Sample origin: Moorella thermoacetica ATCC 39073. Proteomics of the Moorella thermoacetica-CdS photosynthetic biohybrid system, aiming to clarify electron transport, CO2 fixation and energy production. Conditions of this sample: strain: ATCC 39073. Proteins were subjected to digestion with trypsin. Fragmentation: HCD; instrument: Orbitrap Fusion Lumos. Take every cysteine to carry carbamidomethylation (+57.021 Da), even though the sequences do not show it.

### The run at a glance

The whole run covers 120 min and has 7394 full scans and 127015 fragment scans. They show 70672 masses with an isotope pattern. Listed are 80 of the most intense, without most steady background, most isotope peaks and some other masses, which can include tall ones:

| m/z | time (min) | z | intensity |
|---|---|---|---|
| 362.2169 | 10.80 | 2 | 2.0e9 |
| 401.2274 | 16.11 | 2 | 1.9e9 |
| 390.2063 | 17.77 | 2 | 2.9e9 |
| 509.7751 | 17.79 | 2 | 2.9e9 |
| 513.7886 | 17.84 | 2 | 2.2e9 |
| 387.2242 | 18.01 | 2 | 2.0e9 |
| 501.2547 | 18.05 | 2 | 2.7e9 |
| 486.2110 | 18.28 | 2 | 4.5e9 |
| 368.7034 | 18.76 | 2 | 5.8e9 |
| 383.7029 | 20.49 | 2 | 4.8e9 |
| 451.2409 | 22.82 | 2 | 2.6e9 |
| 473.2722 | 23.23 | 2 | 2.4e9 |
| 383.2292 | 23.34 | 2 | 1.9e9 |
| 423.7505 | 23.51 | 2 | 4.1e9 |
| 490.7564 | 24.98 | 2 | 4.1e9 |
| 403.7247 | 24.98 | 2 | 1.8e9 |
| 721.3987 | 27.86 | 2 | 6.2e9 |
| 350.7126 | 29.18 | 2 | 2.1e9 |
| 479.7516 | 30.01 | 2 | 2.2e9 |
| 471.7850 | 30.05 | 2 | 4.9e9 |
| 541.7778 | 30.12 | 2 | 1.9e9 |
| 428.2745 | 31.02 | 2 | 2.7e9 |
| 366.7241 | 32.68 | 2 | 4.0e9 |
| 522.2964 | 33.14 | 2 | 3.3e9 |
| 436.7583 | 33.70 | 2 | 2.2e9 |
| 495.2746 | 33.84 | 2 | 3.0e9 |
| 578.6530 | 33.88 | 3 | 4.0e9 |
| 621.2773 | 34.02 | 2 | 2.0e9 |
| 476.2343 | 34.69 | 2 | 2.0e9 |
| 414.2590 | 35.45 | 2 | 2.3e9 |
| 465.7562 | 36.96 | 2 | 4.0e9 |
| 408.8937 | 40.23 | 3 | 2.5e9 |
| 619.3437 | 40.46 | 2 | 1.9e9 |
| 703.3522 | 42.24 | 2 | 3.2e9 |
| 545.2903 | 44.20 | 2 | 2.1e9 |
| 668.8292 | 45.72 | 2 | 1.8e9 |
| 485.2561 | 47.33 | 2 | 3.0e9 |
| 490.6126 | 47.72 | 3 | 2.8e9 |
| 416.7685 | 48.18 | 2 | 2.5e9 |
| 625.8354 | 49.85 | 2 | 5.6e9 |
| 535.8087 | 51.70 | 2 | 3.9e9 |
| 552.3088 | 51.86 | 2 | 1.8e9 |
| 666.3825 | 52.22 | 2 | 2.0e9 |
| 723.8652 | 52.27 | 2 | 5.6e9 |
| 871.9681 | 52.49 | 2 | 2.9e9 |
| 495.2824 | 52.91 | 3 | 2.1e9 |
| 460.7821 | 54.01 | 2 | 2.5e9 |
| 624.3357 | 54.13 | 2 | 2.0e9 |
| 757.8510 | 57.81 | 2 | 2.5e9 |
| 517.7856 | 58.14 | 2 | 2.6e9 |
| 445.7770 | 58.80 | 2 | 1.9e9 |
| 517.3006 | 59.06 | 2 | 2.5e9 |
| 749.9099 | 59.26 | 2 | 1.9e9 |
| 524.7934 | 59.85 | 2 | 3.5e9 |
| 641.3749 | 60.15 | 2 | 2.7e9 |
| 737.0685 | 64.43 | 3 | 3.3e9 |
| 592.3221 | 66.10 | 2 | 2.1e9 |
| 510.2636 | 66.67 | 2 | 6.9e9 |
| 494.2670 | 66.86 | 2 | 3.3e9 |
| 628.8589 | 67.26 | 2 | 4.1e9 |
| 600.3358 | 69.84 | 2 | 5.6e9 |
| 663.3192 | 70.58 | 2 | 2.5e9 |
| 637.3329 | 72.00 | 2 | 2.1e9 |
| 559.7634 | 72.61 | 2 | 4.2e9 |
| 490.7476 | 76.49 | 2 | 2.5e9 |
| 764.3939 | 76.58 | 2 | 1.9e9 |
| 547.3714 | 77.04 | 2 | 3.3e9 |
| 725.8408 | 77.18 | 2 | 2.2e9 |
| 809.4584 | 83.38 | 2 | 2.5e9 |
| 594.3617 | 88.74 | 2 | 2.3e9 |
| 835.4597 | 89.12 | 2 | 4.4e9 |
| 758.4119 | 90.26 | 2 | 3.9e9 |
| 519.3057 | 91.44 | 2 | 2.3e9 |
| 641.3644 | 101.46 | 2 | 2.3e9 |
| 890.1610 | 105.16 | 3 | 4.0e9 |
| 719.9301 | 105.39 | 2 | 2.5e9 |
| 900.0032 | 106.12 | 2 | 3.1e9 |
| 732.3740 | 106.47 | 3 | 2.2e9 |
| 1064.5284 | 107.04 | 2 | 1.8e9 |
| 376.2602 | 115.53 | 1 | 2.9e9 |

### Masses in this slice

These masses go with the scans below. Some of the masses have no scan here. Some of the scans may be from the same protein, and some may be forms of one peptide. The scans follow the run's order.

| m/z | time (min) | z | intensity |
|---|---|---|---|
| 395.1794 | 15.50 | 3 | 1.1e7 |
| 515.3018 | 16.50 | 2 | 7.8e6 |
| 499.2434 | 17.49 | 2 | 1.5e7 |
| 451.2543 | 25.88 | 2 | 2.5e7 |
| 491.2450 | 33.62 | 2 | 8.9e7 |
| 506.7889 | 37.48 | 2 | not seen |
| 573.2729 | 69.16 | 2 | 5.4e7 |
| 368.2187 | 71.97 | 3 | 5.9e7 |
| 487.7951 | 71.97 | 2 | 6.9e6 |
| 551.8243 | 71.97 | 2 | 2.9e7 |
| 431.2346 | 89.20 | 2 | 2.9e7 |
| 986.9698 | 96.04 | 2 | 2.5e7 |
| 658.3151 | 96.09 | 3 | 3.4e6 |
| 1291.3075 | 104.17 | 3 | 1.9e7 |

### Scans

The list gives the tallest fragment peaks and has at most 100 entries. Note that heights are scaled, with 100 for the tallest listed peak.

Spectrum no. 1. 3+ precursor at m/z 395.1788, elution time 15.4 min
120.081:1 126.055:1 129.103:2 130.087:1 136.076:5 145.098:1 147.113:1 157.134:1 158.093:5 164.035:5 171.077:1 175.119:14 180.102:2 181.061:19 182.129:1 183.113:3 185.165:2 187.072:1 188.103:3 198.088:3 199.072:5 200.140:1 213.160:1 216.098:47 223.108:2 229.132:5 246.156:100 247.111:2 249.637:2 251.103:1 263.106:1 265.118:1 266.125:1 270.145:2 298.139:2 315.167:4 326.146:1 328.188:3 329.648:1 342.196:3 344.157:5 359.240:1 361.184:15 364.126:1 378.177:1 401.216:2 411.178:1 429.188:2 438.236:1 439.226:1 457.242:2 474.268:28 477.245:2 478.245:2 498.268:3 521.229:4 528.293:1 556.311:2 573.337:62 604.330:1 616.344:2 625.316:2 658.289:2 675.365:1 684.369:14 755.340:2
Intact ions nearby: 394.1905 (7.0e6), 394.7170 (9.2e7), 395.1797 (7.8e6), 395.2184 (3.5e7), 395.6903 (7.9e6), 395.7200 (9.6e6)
Best hit: HQYPHCWR 90%
Protein: Isoleucine--tRNA ligase (ileS, Q2RK59)
Ion assignments:
| m/z | ion |
|---|---|
| 175.119 | y1 |
| 158.093 | y1-NH3 |
| 136.076 | imm Y |
| 521.229 | y3 |
| 658.289 | y4 |
| 755.340 | y5 |
| 429.188 | b3 |
| 411.178 | b3-H2O |
| 266.125 | b2 |
| 329.648 | y4^2 |
| 378.177 | y5^2 |

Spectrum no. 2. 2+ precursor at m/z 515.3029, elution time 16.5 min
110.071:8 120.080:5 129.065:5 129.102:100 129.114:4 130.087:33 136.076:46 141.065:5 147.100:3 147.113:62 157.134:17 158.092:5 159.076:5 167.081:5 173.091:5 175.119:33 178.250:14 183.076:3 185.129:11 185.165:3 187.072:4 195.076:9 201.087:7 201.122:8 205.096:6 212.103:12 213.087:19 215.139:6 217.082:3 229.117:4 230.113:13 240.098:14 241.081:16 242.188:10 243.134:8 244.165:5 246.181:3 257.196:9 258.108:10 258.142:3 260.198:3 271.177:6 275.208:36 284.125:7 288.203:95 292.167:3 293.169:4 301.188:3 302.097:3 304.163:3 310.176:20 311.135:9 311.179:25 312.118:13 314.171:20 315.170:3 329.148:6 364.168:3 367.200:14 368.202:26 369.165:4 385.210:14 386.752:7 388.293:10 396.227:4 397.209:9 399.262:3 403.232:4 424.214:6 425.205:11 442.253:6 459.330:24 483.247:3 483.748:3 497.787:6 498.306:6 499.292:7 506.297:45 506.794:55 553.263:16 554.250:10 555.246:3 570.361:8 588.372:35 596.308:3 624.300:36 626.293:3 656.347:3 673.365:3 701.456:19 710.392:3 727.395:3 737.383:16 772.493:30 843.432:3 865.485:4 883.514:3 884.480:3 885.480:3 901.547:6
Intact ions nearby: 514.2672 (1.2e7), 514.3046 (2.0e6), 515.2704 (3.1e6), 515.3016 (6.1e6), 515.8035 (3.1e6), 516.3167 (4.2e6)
Best hit: QEALEAIKK 99%
Protein: Isoleucine--tRNA ligase (ileS, Q2RK59)
Ion assignments:
| m/z | ion |
|---|---|
| 129.102 | y1-H2O |
| 147.113 | y1 |
| 506.794 | p-NH3^2 |
| 506.297 | p-H2O^2 |
| 624.300 | b6-H2O |
| 275.208 | y2 |
| 588.372 | y5 |
| 130.087 | y1-NH3 |
| 772.493 | y7 |
| 459.330 | y4 |
| 314.171 | EAL internal |
| 701.456 | y6 |
| 157.134 | AL-CO internal |
| 553.263 | b5-H2O |
| 241.081 | b2-NH3 |
| 737.383 | b7-H2O |
| 385.210 | ALEA internal |
| 240.098 | b2-H2O |
| 230.113 | a2 |
| 312.118 | b3-NH3 |
| 185.129 | AL internal |
| 425.205 | b4-NH3 |
| 388.293 | y3 |
| 258.108 | b2 |
| 242.188 | IK internal |
| 554.250 | b5-NH3 |
| 257.196 | y2-H2O |
| 311.135 | b3-H2O |
| 243.134 | LE internal |
| 570.361 | y5-H2O |
| 201.087 | EA internal |
| 386.752 | y7^2 |
| 442.253 | b8^2 |
| 329.148 | b3 |
| 215.139 | LE-CO internal |
| 173.091 | EA-CO internal |
| 865.485 | b8-H2O |
| 183.076 | EA-H2O internal |

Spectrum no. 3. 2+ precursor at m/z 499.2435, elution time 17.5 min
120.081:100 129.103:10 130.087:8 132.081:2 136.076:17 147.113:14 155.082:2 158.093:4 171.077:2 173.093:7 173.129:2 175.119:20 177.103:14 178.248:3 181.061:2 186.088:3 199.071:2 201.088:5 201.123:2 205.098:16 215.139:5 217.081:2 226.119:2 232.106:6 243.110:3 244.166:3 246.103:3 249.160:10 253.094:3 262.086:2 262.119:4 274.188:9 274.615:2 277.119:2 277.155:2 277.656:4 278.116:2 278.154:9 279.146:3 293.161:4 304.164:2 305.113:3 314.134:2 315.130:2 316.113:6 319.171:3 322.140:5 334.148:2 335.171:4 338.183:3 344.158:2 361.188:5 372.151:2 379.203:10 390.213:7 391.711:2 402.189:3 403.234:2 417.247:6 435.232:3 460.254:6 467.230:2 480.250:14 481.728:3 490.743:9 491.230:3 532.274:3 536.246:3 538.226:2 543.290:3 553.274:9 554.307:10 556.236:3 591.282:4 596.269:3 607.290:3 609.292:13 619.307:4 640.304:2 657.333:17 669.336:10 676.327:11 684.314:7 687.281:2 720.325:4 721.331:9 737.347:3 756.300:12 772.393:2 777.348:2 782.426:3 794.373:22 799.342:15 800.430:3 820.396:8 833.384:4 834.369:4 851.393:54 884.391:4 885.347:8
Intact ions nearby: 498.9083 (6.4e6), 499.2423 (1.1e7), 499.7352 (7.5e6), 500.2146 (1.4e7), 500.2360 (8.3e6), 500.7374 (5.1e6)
Best hit: IYNM[Oxidation]VADR 90%
Protein: Isoleucine--tRNA ligase (ileS, Q2RK59)
Ion assignments:
| m/z | ion |
|---|---|
| 175.119 | y1 |
| 657.333 | y6-CH4SO |
| 136.076 | imm Y |
| 249.160 | a2 |
| 721.331 | y6 |
| 820.396 | y7-CH4SO |
| 460.254 | y4 |
| 361.188 | y3 |
| 884.391 | y7 |
| 158.093 | y1-NH3 |
| 543.290 | y5-CH4SO |
| 607.290 | y5 |
| 538.226 | b4 |
| 344.158 | y3-NH3 |
| 277.155 | b2 |
Likely co-fragmented peptide: FGGQETTMK, charge 2, m/z 499.73; its peaks: y1 147.113, b2 205.098, b3 262.119, y2 278.154, y3 379.203, y4 480.250, y5 609.292, y6 737.347, y7 794.373, y8 851.393

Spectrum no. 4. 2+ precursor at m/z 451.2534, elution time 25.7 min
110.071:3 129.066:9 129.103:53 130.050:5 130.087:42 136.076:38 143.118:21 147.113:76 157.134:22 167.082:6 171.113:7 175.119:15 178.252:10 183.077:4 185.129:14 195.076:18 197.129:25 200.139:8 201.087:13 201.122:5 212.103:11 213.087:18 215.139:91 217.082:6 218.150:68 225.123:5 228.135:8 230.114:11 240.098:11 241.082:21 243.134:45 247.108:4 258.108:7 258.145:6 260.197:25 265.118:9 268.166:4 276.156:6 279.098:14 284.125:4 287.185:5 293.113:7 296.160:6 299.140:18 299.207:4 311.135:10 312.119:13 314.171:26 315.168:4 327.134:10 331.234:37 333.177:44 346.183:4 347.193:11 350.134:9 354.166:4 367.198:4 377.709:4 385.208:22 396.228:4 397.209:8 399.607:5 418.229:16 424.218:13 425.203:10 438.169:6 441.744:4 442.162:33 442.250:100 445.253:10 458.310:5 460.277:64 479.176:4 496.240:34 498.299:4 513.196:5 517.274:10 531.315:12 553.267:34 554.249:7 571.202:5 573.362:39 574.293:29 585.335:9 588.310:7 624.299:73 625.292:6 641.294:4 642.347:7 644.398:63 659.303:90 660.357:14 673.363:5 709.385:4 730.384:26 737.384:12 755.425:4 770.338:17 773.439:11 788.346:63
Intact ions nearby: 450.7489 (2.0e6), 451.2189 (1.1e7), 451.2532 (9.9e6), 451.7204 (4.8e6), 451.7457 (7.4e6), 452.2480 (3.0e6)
Compared with scan 2, this peptide measures about 128.10 Da lighter. Shared peaks include that scan's b2 and y1. Moved by the same mass: that scan's y3 to 260.197 (y2 here), y4 to 331.234 (y3 here), y5 to 460.277 (y4 here), y6 to 573.362 (y5 here), y7 to 644.398 (y6 here).
Best hit: QEALEAIK 99%
Protein: Isoleucine--tRNA ligase (ileS, Q2RK59)
Ion assignments:
| m/z | ion |
|---|---|
| 442.250 | p-H2O^2 |
| 147.113 | y1 |
| 624.299 | b6-H2O |
| 460.277 | y4 |
| 644.398 | y6 |
| 129.103 | y1-H2O |
| 130.087 | y1-NH3 |
| 573.362 | y5 |
| 331.234 | y3 |
| 553.267 | b5-H2O |
| 314.171 | EAL internal |
| 260.197 | y2 |
| 385.208 | ALEA internal |
| 241.082 | b2-NH3 |
| 312.119 | b3-NH3 |
| 424.218 | b4-H2O |
| 737.384 | b7-H2O |
| 240.098 | b2-H2O |
| 773.439 | y7 |
| 230.114 | a2 |
| 425.203 | b4-NH3 |
| 311.135 | b3-H2O |
| 258.108 | b2 |
| 554.249 | b5-NH3 |
| 296.160 | EAL-H2O internal |
| 287.185 | y5^2 |
| 755.425 | y7-H2O |
Likely co-fragmented peptide: GLGVEVNGR, charge 2, m/z 450.75; its peaks: b2 171.113, y1 175.119, b3 228.135, y3 346.183, y4 445.253, y5 574.293, y6 673.363, y7 730.384

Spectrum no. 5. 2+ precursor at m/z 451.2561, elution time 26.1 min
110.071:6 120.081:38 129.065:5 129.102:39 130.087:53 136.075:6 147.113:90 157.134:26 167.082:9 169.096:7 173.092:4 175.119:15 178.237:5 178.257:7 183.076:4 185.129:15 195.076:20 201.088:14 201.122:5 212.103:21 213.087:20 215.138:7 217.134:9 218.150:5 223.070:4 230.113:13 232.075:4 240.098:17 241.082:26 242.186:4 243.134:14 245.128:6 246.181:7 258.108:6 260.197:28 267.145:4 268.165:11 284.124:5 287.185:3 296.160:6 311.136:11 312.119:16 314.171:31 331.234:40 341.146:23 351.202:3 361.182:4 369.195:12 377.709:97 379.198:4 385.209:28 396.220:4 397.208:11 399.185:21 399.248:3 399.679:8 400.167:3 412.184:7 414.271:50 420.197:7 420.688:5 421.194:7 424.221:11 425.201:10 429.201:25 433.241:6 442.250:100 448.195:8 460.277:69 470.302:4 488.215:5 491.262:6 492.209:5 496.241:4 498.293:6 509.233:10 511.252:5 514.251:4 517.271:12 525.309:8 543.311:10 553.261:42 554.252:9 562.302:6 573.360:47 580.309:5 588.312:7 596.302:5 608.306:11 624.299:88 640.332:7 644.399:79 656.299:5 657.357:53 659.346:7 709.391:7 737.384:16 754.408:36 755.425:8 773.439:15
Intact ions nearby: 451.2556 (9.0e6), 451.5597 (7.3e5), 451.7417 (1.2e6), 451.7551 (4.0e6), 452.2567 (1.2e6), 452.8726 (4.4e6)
The same precursor as scan 4 and at about the same time. The peaks in common include scan 4's y1, y2, y3, y4, y5, y5^2, y6 and y7.
Best hit: QEALEAIK 90%
Protein: Isoleucine--tRNA ligase (ileS, Q2RK59)
Ion assignments:
| m/z | ion |
|---|---|
| 442.250 | p-H2O^2 |
| 147.113 | y1 |
| 624.299 | b6-H2O |
| 644.399 | y6 |
| 460.277 | y4 |
| 130.087 | y1-NH3 |
| 573.360 | y5 |
| 553.261 | b5-H2O |
| 331.234 | y3 |
| 129.102 | y1-H2O |
| 314.171 | EAL internal |
| 385.209 | ALEA internal |
| 260.197 | y2 |
| 157.134 | AL-CO internal |
| 241.082 | b2-NH3 |
| 240.098 | b2-H2O |
| 312.119 | b3-NH3 |
| 737.384 | b7-H2O |
| 185.129 | AL internal |
| 773.439 | y7 |
| 201.088 | EA internal |
| 243.134 | LE internal |
| 230.113 | a2 |
| 311.136 | b3-H2O |
| 424.221 | b4-H2O |
| 425.201 | b4-NH3 |
| 554.252 | b5-NH3 |
| 755.425 | y7-H2O |
| 215.138 | LE-CO internal |
| 296.160 | EAL-H2O internal |
| 258.108 | b2 |
| 183.076 | EA-H2O internal |
| 173.092 | EA-CO internal |
| 242.186 | y2-H2O |
| 287.185 | y5^2 |
Likely co-fragmented peptide: FPNEPAVK, charge 2, m/z 451.25; its peaks: b2 245.128, y2 246.181, y4 414.271, b4 488.215, y5 543.311, b6 656.299, y6 657.357, y7 754.408

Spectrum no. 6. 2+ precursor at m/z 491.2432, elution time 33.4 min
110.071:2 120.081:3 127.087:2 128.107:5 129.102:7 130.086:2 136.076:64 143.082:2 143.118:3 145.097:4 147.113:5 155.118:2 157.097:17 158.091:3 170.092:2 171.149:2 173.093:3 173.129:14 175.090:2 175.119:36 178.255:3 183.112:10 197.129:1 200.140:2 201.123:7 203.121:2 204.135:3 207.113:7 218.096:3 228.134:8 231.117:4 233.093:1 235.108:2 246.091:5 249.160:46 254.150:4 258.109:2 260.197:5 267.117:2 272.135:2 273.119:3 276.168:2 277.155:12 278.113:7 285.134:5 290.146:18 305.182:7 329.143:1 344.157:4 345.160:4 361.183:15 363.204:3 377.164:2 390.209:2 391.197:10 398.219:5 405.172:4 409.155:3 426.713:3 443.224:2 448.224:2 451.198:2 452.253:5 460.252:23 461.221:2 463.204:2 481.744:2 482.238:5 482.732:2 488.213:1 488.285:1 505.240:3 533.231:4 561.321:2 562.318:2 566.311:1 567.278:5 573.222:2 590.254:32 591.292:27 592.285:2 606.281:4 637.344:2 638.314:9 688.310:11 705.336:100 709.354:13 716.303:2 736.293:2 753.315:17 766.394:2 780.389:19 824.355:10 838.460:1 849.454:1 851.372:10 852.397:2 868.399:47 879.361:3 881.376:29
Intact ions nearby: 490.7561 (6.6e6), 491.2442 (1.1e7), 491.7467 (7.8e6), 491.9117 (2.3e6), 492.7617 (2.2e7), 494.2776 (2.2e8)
Relative to scan 3, this peptide measures about 16.00 Da lighter. Shared peaks include that scan's b2, y1, y3 and y4. Moved by the same mass: scan 3's y5 to 591.292, y6 to 705.336, y7 to 868.399.
Best hit: IYNMVADR 99%
Protein: Isoleucine--tRNA ligase (ileS, Q2RK59)
Ion assignments:
| m/z | ion |
|---|---|
| 705.336 | y6 |
| 136.076 | imm Y |
| 868.399 | y7 |
| 249.160 | a2 |
| 175.119 | y1 |
| 591.292 | y5 |
| 460.252 | y4 |
| 290.146 | y2 |
| 361.183 | y3 |
| 277.155 | b2 |
| 688.310 | y6-NH3 |
| 391.197 | b3 |
| 851.372 | y7-NH3 |
| 278.113 | YN internal |
| 482.238 | p-H2O^2 |
| 246.091 | NM internal |
| 345.160 | NMV internal |
| 231.117 | MV internal |
| 344.157 | y3-NH3 |
| 273.119 | y2-NH3 |
| 158.091 | y1-NH3 |
| 409.155 | YNM internal |
| 363.204 | a3 |
| 218.096 | NM-CO internal |
| 272.135 | y2-H2O |
| 203.121 | MV-CO internal |
| 443.224 | y4-NH3 |
| 482.732 | p-NH3^2 |
Likely co-fragmented peptide: VTAAADFTGK, charge 2, m/z 490.76; its peaks: y1 147.113, b2 201.123, y2 204.135, y3 305.182, y4 452.253, y5 567.278, y6 638.314, y7 709.354, y8 780.389

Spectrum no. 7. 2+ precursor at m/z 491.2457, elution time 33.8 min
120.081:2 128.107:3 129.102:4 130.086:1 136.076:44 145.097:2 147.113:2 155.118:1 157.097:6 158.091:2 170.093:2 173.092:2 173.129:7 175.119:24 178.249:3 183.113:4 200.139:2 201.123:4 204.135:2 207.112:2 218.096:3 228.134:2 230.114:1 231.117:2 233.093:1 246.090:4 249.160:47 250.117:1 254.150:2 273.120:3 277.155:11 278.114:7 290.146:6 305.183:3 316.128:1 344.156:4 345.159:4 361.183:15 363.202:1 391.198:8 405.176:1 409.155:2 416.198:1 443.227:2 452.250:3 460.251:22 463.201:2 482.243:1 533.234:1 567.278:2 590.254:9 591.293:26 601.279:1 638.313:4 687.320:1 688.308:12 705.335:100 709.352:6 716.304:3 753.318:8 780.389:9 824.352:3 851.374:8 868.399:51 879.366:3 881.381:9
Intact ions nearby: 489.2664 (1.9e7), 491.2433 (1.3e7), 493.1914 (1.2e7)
Same precursor as scan 6 and at about the same time. Shared peaks include scan 6's b3, y1, y2, y3, y4, y5, y6 and y7.
Best hit: IYNMVADR 99%
Protein: Isoleucine--tRNA ligase (ileS, Q2RK59)
Ion assignments:
| m/z | ion |
|---|---|
| 705.335 | y6 |
| 868.399 | y7 |
| 249.160 | a2 |
| 136.076 | imm Y |
| 591.293 | y5 |
| 175.119 | y1 |
| 460.251 | y4 |
| 361.183 | y3 |
| 688.308 | y6-NH3 |
| 277.155 | b2 |
| 851.374 | y7-NH3 |
| 391.198 | b3 |
| 278.114 | YN internal |
| 290.146 | y2 |
| 246.090 | NM internal |
| 345.159 | NMV internal |
| 344.156 | y3-NH3 |
| 218.096 | NM-CO internal |
| 273.120 | y2-NH3 |
| 409.155 | YNM internal |
| 443.227 | y4-NH3 |
| 158.091 | y1-NH3 |
| 231.117 | MV internal |
| 250.117 | YN-CO internal |
| 363.202 | a3 |
| 687.320 | y6-H2O |
| 482.243 | p-H2O^2 |
| 416.198 | NMVA internal |
Likely co-fragmented peptide: VTAAADFTGK, charge 2, m/z 490.76; its peaks: y1 147.113, b2 201.123, y2 204.135, y3 305.183, y4 452.250, y5 567.278, y6 638.313, y7 709.352, y8 780.389

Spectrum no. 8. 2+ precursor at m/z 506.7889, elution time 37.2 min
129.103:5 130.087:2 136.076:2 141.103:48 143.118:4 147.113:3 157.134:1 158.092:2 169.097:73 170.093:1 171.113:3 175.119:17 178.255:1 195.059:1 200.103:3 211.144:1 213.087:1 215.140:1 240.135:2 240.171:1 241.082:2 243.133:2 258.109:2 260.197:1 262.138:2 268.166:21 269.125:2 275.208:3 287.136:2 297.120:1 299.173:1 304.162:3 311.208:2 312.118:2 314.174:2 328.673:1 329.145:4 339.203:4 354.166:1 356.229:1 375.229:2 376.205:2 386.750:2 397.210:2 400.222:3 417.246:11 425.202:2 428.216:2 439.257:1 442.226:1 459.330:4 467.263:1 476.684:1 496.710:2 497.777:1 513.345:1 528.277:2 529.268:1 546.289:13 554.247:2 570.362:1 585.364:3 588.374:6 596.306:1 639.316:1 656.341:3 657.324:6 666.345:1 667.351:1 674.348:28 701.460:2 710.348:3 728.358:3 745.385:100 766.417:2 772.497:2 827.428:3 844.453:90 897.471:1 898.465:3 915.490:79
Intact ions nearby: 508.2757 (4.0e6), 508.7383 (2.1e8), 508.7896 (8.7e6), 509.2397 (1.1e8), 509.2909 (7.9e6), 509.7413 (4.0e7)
Compared with scan 2, this peptide measures about 17.03 Da lighter. The peaks in common include that scan's y1, y2, y4, y5, y6, y7 and y7^2. Shifted by that mass: scan 2's b2 to 241.082, b3 to 312.118.
Best hit: [Gln->pyro-Glu]-QEALEAIKK 90%
Protein: Isoleucine--tRNA ligase (ileS, Q2RK59)
Ion assignments:
| m/z | ion |
|---|---|
| 588.374 | y5 |
| 129.103 | y1-H2O |
| 459.330 | y4 |
| 147.113 | y1 |
| 275.208 | y2 |
| 241.082 | b2 |
| 425.202 | b4 |
| 701.460 | y6 |
| 130.087 | y1-NH3 |
| 312.118 | b3 |
| 397.210 | a4 |
| 554.247 | b5 |
| 386.750 | y7^2 |
| 772.497 | y7 |
| 570.362 | y5-H2O |
| 213.087 | a2 |
| 497.777 | p-H2O^2 |

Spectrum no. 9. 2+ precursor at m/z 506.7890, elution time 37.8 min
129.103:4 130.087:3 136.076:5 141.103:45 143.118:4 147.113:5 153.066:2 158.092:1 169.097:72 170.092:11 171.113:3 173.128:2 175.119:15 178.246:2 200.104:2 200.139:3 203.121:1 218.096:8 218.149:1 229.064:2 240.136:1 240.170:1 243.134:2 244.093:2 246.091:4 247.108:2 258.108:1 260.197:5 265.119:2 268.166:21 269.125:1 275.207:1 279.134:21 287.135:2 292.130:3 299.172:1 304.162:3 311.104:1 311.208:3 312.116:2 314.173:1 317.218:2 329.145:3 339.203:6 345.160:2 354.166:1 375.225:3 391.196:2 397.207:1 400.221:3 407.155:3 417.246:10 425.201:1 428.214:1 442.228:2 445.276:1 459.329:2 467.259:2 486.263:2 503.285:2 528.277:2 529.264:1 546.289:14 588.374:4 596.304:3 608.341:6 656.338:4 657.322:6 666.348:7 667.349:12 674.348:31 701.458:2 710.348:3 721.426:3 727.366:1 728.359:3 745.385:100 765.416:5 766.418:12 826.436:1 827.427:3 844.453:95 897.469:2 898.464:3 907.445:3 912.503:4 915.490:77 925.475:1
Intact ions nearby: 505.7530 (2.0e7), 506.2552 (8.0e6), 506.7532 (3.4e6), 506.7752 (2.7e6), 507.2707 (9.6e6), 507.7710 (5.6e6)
The same precursor as scan 8. The peaks in common include scan 8's b3, b4, y1, y2, y4, y5 and y6.
Best hit: [Gln->pyro-Glu]-QEALEAIKK 90%
Protein: Isoleucine--tRNA ligase (ileS, Q2RK59)
Ion assignments:
| m/z | ion |
|---|---|
| 147.113 | y1 |
| 129.103 | y1-H2O |
| 588.374 | y5 |
| 130.087 | y1-NH3 |
| 459.329 | y4 |
| 701.458 | y6 |
| 312.116 | b3 |
| 425.201 | b4 |
| 275.207 | y2 |
| 397.207 | a4 |
Likely co-fragmented peptide: NMVYQDLK, charge 2, m/z 505.75; its peaks: b2 246.091, y2 260.197, b3 345.160, y3 375.225, y4 503.285, y5 666.348, y6 765.416

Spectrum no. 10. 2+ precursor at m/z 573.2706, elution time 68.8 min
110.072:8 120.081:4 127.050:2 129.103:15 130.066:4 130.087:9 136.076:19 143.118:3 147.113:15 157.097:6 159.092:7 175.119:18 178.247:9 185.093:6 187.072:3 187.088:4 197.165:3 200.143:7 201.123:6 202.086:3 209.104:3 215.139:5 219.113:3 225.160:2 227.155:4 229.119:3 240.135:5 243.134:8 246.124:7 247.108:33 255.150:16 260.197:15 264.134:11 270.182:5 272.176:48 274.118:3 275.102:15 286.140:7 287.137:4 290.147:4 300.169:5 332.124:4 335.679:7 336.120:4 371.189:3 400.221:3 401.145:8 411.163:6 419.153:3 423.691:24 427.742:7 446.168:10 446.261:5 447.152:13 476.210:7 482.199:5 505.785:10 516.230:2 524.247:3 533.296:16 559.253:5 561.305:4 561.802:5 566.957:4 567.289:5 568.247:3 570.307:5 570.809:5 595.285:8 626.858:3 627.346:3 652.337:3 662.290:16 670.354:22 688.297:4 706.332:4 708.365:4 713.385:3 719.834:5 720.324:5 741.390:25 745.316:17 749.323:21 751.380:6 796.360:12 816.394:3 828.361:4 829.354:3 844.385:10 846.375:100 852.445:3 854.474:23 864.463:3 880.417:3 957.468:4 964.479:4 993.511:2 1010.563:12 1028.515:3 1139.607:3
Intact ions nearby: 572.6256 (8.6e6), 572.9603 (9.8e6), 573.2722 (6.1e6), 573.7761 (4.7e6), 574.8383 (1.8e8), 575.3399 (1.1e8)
Best hit: WIPSWGEDR 99%
Protein: Isoleucine--tRNA ligase (ileS, Q2RK59)
Ion assignments:
| m/z | ion |
|---|---|
| 846.375 | y7 |
| 272.176 | a2 |
| 423.691 | y7^2 |
| 749.323 | y6 |
| 175.119 | y1 |
| 662.290 | y5 |
| 159.092 | imm W |
| 476.210 | y4 |
| 300.169 | b2 |
| 828.361 | y7-H2O |
| 290.147 | y2 |
| 829.354 | y7-NH3 |
Likely co-fragmented peptide: QYGDLEGVLAHSGEIK, charge 3, m/z 572.63; its peaks: y1 147.113, y2 260.197, y4 446.261, y5 533.296, y6 670.354, y7 741.390, y8 854.474, y10 1010.563, y11 1139.607

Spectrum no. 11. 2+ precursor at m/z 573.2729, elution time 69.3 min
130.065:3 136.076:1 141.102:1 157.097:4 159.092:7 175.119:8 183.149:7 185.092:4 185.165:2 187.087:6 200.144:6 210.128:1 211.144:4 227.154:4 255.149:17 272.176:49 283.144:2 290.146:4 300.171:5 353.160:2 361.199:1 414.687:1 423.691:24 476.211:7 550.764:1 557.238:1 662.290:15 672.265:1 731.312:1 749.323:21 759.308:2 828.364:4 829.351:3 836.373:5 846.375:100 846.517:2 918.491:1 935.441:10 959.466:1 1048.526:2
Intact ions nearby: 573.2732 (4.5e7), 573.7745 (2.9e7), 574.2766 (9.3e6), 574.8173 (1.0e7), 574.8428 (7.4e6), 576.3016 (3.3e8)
Same precursor as scan 10 and at about the same time. The peaks in common include scan 10's b2, y1, y2, y4, y5, y6, y7 and y7^2.
Best hit: WIPSWGEDR 99%
Protein: Isoleucine--tRNA ligase (ileS, Q2RK59)
Ion assignments:
| m/z | ion |
|---|---|
| 846.375 | y7 |
| 272.176 | a2 |
| 423.691 | y7^2 |
| 749.323 | y6 |
| 662.290 | y5 |
| 175.119 | y1 |
| 476.211 | y4 |
| 183.149 | IP-CO internal |
| 159.092 | imm W |
| 300.171 | b2 |
| 185.092 | PS internal |
| 828.364 | y7-H2O |
| 157.097 | PS-CO internal |
| 290.146 | y2 |
| 211.144 | IP internal |
| 829.351 | y7-NH3 |
| 731.312 | y6-H2O |
| 672.265 | PSWGED internal |
| 959.466 | y8 |
| 557.238 | PSWGE internal |
| 414.687 | y7-H2O^2 |

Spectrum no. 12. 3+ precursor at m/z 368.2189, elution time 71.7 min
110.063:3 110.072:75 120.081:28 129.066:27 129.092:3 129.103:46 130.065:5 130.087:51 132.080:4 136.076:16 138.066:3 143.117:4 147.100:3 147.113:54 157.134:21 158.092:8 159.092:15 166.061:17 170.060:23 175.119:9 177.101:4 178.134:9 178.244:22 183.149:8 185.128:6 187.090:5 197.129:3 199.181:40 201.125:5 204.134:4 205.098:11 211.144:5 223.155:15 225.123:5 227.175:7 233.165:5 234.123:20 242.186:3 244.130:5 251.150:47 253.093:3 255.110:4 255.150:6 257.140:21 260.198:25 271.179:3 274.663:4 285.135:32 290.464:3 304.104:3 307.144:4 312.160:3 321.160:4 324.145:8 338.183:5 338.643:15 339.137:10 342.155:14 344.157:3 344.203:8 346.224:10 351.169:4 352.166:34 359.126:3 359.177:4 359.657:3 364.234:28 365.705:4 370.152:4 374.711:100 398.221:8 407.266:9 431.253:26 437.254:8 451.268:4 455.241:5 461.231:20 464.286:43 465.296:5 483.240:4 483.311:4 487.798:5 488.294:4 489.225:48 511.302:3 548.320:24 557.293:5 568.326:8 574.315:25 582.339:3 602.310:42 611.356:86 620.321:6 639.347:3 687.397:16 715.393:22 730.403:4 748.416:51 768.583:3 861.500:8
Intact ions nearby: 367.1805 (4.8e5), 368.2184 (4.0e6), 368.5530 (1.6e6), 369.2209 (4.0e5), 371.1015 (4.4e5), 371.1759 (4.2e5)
Best hit: GALLHFGFIK 99%
Protein: Isoleucine--tRNA ligase (ileS, Q2RK59)
Ion assignments:
| m/z | ion |
|---|---|
| 374.711 | y6^2 |
| 611.356 | y5 |
| 110.072 | imm H |
| 147.113 | y1 |
| 130.087 | y1-NH3 |
| 748.416 | y6 |
| 489.225 | HFGF internal |
| 129.103 | y1-H2O |
| 464.286 | y4 |
| 352.166 | FGF internal |
| 364.234 | LLH internal |
| 120.081 | imm F |
| 129.066 | b2 |
| 431.253 | y7^2 |
| 260.198 | y2 |
| 342.155 | HFG internal |
| 407.266 | y3 |
| 398.221 | LHF internal |
| 861.500 | y7 |
| 487.798 | y8^2 |
| 455.241 | LHFG internal |
| 204.134 | y3^2 |
| 511.302 | LLHF internal |
| 242.186 | y2-H2O |

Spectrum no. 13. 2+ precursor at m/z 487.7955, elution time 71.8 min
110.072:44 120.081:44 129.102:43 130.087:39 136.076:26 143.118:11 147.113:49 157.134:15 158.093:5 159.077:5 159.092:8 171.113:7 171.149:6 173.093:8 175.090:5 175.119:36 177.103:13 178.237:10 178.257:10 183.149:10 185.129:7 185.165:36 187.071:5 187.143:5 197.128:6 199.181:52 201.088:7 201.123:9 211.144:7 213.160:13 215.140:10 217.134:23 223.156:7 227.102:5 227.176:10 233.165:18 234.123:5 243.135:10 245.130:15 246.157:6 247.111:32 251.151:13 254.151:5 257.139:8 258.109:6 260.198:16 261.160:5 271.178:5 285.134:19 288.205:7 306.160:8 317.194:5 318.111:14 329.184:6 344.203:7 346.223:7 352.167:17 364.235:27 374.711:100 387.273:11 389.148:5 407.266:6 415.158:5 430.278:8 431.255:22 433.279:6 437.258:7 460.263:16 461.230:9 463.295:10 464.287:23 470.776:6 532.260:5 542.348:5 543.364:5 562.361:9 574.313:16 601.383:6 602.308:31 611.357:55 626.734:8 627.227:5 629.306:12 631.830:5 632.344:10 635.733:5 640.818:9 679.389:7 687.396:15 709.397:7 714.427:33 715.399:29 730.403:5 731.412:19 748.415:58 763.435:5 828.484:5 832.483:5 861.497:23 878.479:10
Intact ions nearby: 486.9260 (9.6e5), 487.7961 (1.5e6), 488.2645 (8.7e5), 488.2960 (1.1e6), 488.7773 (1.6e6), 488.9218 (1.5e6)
Compared with scan 12, the neutral mass is about 128.06 Da lighter. The two peak together, so the shorter may have broken off the longer in the ion source. Shared peaks include that scan's y2, y3, y4, y5, y6, y6^2, y7 and y7^2.
Best hit: LLHFGFIK 99%
Protein: Isoleucine--tRNA ligase (ileS, Q2RK59)
Ion assignments:
| m/z | ion |
|---|---|
| 374.711 | y6^2 |
| 748.415 | y6 |
| 611.357 | y5 |
| 199.181 | a2 |
| 147.113 | y1 |
| 120.081 | imm F |
| 110.072 | imm H |
| 129.102 | y1-H2O |
| 130.087 | y1-NH3 |
| 715.399 | b6 |
| 364.235 | b3 |
| 464.287 | y4 |
| 861.497 | y7 |
| 431.255 | y7^2 |
| 285.134 | HF internal |
| 233.165 | FI-CO internal |
| 352.167 | FGF internal |
| 260.198 | y2 |
| 687.396 | a6 |
| 251.151 | LH internal |
| 227.176 | b2 |
| 257.139 | HF-CO internal |
| 346.223 | b3-H2O |
| 223.156 | LH-CO internal |
| 407.266 | y3 |
| 828.484 | b7 |
| 261.160 | FI internal |

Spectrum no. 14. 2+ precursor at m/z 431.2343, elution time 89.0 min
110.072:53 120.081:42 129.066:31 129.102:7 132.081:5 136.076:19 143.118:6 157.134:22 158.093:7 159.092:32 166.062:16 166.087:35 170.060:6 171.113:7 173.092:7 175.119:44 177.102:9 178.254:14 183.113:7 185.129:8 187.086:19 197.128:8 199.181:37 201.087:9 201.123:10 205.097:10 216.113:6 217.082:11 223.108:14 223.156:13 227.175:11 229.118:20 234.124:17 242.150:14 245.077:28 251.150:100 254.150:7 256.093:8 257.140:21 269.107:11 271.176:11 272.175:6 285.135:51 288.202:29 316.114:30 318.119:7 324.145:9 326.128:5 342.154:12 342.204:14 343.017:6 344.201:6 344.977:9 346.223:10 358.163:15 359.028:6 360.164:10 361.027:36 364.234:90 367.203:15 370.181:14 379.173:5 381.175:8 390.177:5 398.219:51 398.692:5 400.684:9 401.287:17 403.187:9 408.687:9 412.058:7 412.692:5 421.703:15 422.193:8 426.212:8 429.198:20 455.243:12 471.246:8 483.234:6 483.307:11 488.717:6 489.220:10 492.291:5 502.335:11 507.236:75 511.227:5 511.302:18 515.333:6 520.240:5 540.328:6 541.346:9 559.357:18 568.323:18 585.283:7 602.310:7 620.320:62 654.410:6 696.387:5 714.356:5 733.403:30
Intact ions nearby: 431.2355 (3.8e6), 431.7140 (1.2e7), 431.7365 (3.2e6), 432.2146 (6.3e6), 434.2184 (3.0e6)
Against scan 12, the neutral mass is about 241.18 Da lighter. Recurring here: that scan's b2. Shifted by that mass, divided by the ion's charge: scan 12's y3 to 166.087 (y1 here), y4 to 223.108 (y2 here), y6 to 507.236 (y4 here), y7 to 620.320 (y5 here), y8^2 to 367.203 (y6^2 here).
Best hit: GALLHFGF 98%
Protein: Isoleucine--tRNA ligase (ileS, Q2RK59)
Ion assignments:
| m/z | ion |
|---|---|
| 364.234 | LLH internal |
| 507.236 | y4 |
| 620.320 | y5 |
| 110.072 | imm H |
| 398.219 | LHF internal |
| 120.081 | imm F |
| 166.087 | y1 |
| 129.066 | b2 |
| 733.403 | y6 |
| 511.302 | LLHF internal |
| 367.203 | y6^2 |
| 223.108 | y2 |
| 242.150 | b3 |
| 455.243 | LHFG internal |
| 342.154 | HFG internal |
| 205.097 | y2-H2O |
| 696.387 | b7 |
| 492.291 | b5 |

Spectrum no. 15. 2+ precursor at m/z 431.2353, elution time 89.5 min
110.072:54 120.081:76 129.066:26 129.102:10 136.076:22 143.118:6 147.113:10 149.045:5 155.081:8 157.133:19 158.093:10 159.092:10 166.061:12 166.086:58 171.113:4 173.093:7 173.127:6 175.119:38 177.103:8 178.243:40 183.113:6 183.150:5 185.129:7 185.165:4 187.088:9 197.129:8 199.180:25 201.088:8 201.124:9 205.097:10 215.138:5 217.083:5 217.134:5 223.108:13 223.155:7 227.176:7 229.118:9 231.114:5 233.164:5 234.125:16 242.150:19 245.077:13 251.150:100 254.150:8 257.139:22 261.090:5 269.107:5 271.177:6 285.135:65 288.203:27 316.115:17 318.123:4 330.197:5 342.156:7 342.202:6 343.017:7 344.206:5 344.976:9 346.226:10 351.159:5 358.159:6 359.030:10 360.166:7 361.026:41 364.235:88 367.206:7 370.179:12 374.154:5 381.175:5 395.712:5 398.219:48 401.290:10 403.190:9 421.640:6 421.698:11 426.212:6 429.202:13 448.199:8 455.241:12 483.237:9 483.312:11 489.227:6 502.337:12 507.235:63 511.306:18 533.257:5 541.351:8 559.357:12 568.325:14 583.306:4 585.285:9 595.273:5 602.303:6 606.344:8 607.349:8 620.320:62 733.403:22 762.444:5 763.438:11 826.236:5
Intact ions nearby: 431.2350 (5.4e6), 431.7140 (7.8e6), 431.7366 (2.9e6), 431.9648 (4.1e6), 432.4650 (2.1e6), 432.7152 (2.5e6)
The same precursor as scan 14. The peaks in common include scan 14's b2, b3, y1, y2, y4, y5, y6 and y6^2.
Best hit: GALLHFGF 99%
Protein: Isoleucine--tRNA ligase (ileS, Q2RK59)
Ion assignments:
| m/z | ion |
|---|---|
| 364.235 | LLH internal |
| 120.081 | imm F |
| 507.235 | y4 |
| 620.320 | y5 |
| 166.086 | y1 |
| 110.072 | imm H |
| 398.219 | LHF internal |
| 129.066 | b2 |
| 733.403 | y6 |
| 242.150 | b3 |
| 511.306 | LLHF internal |
| 223.108 | y2 |
| 370.179 | y3 |
| 455.241 | LHFG internal |
| 205.097 | y2-H2O |
| 342.156 | HFG internal |
| 367.206 | y6^2 |
| 489.227 | y4-H2O |

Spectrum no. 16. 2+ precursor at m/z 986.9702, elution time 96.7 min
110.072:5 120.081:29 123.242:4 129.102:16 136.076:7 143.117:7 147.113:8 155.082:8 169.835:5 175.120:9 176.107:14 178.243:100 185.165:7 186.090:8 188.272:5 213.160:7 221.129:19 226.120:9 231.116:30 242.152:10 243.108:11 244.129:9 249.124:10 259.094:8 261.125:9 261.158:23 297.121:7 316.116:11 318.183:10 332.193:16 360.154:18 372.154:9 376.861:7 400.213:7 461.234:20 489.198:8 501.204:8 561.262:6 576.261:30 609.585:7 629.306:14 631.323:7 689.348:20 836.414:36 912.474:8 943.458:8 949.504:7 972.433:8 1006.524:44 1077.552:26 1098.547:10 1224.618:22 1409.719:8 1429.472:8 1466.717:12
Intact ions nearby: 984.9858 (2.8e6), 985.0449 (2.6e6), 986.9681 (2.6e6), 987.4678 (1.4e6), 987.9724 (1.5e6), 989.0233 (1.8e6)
Best hit: FTEEGGQFAGLFIDEANK 99%
Protein: Isoleucine--tRNA ligase (ileS, Q2RK59)
Ion assignments:
| m/z | ion |
|---|---|
| 1006.524 | y9 |
| 836.414 | y7 |
| 576.261 | y5 |
| 231.116 | b2-H2O |
| 120.081 | imm F |
| 1077.552 | y10 |
| 261.158 | y2 |
| 1224.618 | y11 |
| 461.234 | y4 |
| 689.348 | y6 |
| 221.129 | a2 |
| 360.154 | b3-H2O |
| 332.193 | y3 |
| 129.102 | y1-H2O |
| 1466.717 | y14 |
| 243.108 | GGQ internal |
| 316.116 | EEG internal |
| 318.183 | GLF internal |
| 242.152 | AGL internal |
| 249.124 | b2 |
| 244.129 | y2-NH3 |
| 372.154 | EGGQ internal |
| 489.198 | b4-H2O |
| 259.094 | EE internal |
| 1409.719 | y13 |
| 147.113 | y1 |
| 949.504 | y8 |

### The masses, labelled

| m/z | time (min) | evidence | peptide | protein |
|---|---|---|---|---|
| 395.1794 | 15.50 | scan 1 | HQYPHCWR | ileS |
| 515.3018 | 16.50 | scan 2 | QEALEAIKK | ileS |
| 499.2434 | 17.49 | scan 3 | IYNM[Oxidation]VADR | ileS |
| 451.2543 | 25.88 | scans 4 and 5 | QEALEAIK | ileS |
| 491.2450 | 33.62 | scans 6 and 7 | IYNMVADR | ileS |
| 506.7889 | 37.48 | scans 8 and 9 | [Gln->pyro-Glu]-QEALEAIKK | ileS |
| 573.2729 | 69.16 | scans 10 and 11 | WIPSWGEDR | ileS |
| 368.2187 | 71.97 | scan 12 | GALLHFGFIK | ileS |
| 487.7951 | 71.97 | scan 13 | LLHFGFIK | ileS |
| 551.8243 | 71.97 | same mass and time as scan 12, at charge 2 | GALLHFGFIK | ileS |
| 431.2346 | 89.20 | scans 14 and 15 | GALLHFGF | ileS |
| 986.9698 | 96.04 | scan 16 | FTEEGGQFAGLFIDEANK | ileS |
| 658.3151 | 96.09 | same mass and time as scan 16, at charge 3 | FTEEGGQFAGLFIDEANK | ileS |
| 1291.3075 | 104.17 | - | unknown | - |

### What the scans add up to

- Scans 1, 2, 3, 4, 5, 6, 7, 8, 9, 10, 11, 12, 13, 14, 15 and 16: 9 peptides of Isoleucine--tRNA ligase (ileS, Q2RK59). These scans cover residues 355-372, 382-399, 421-429 and 432-448 of its 930 residues.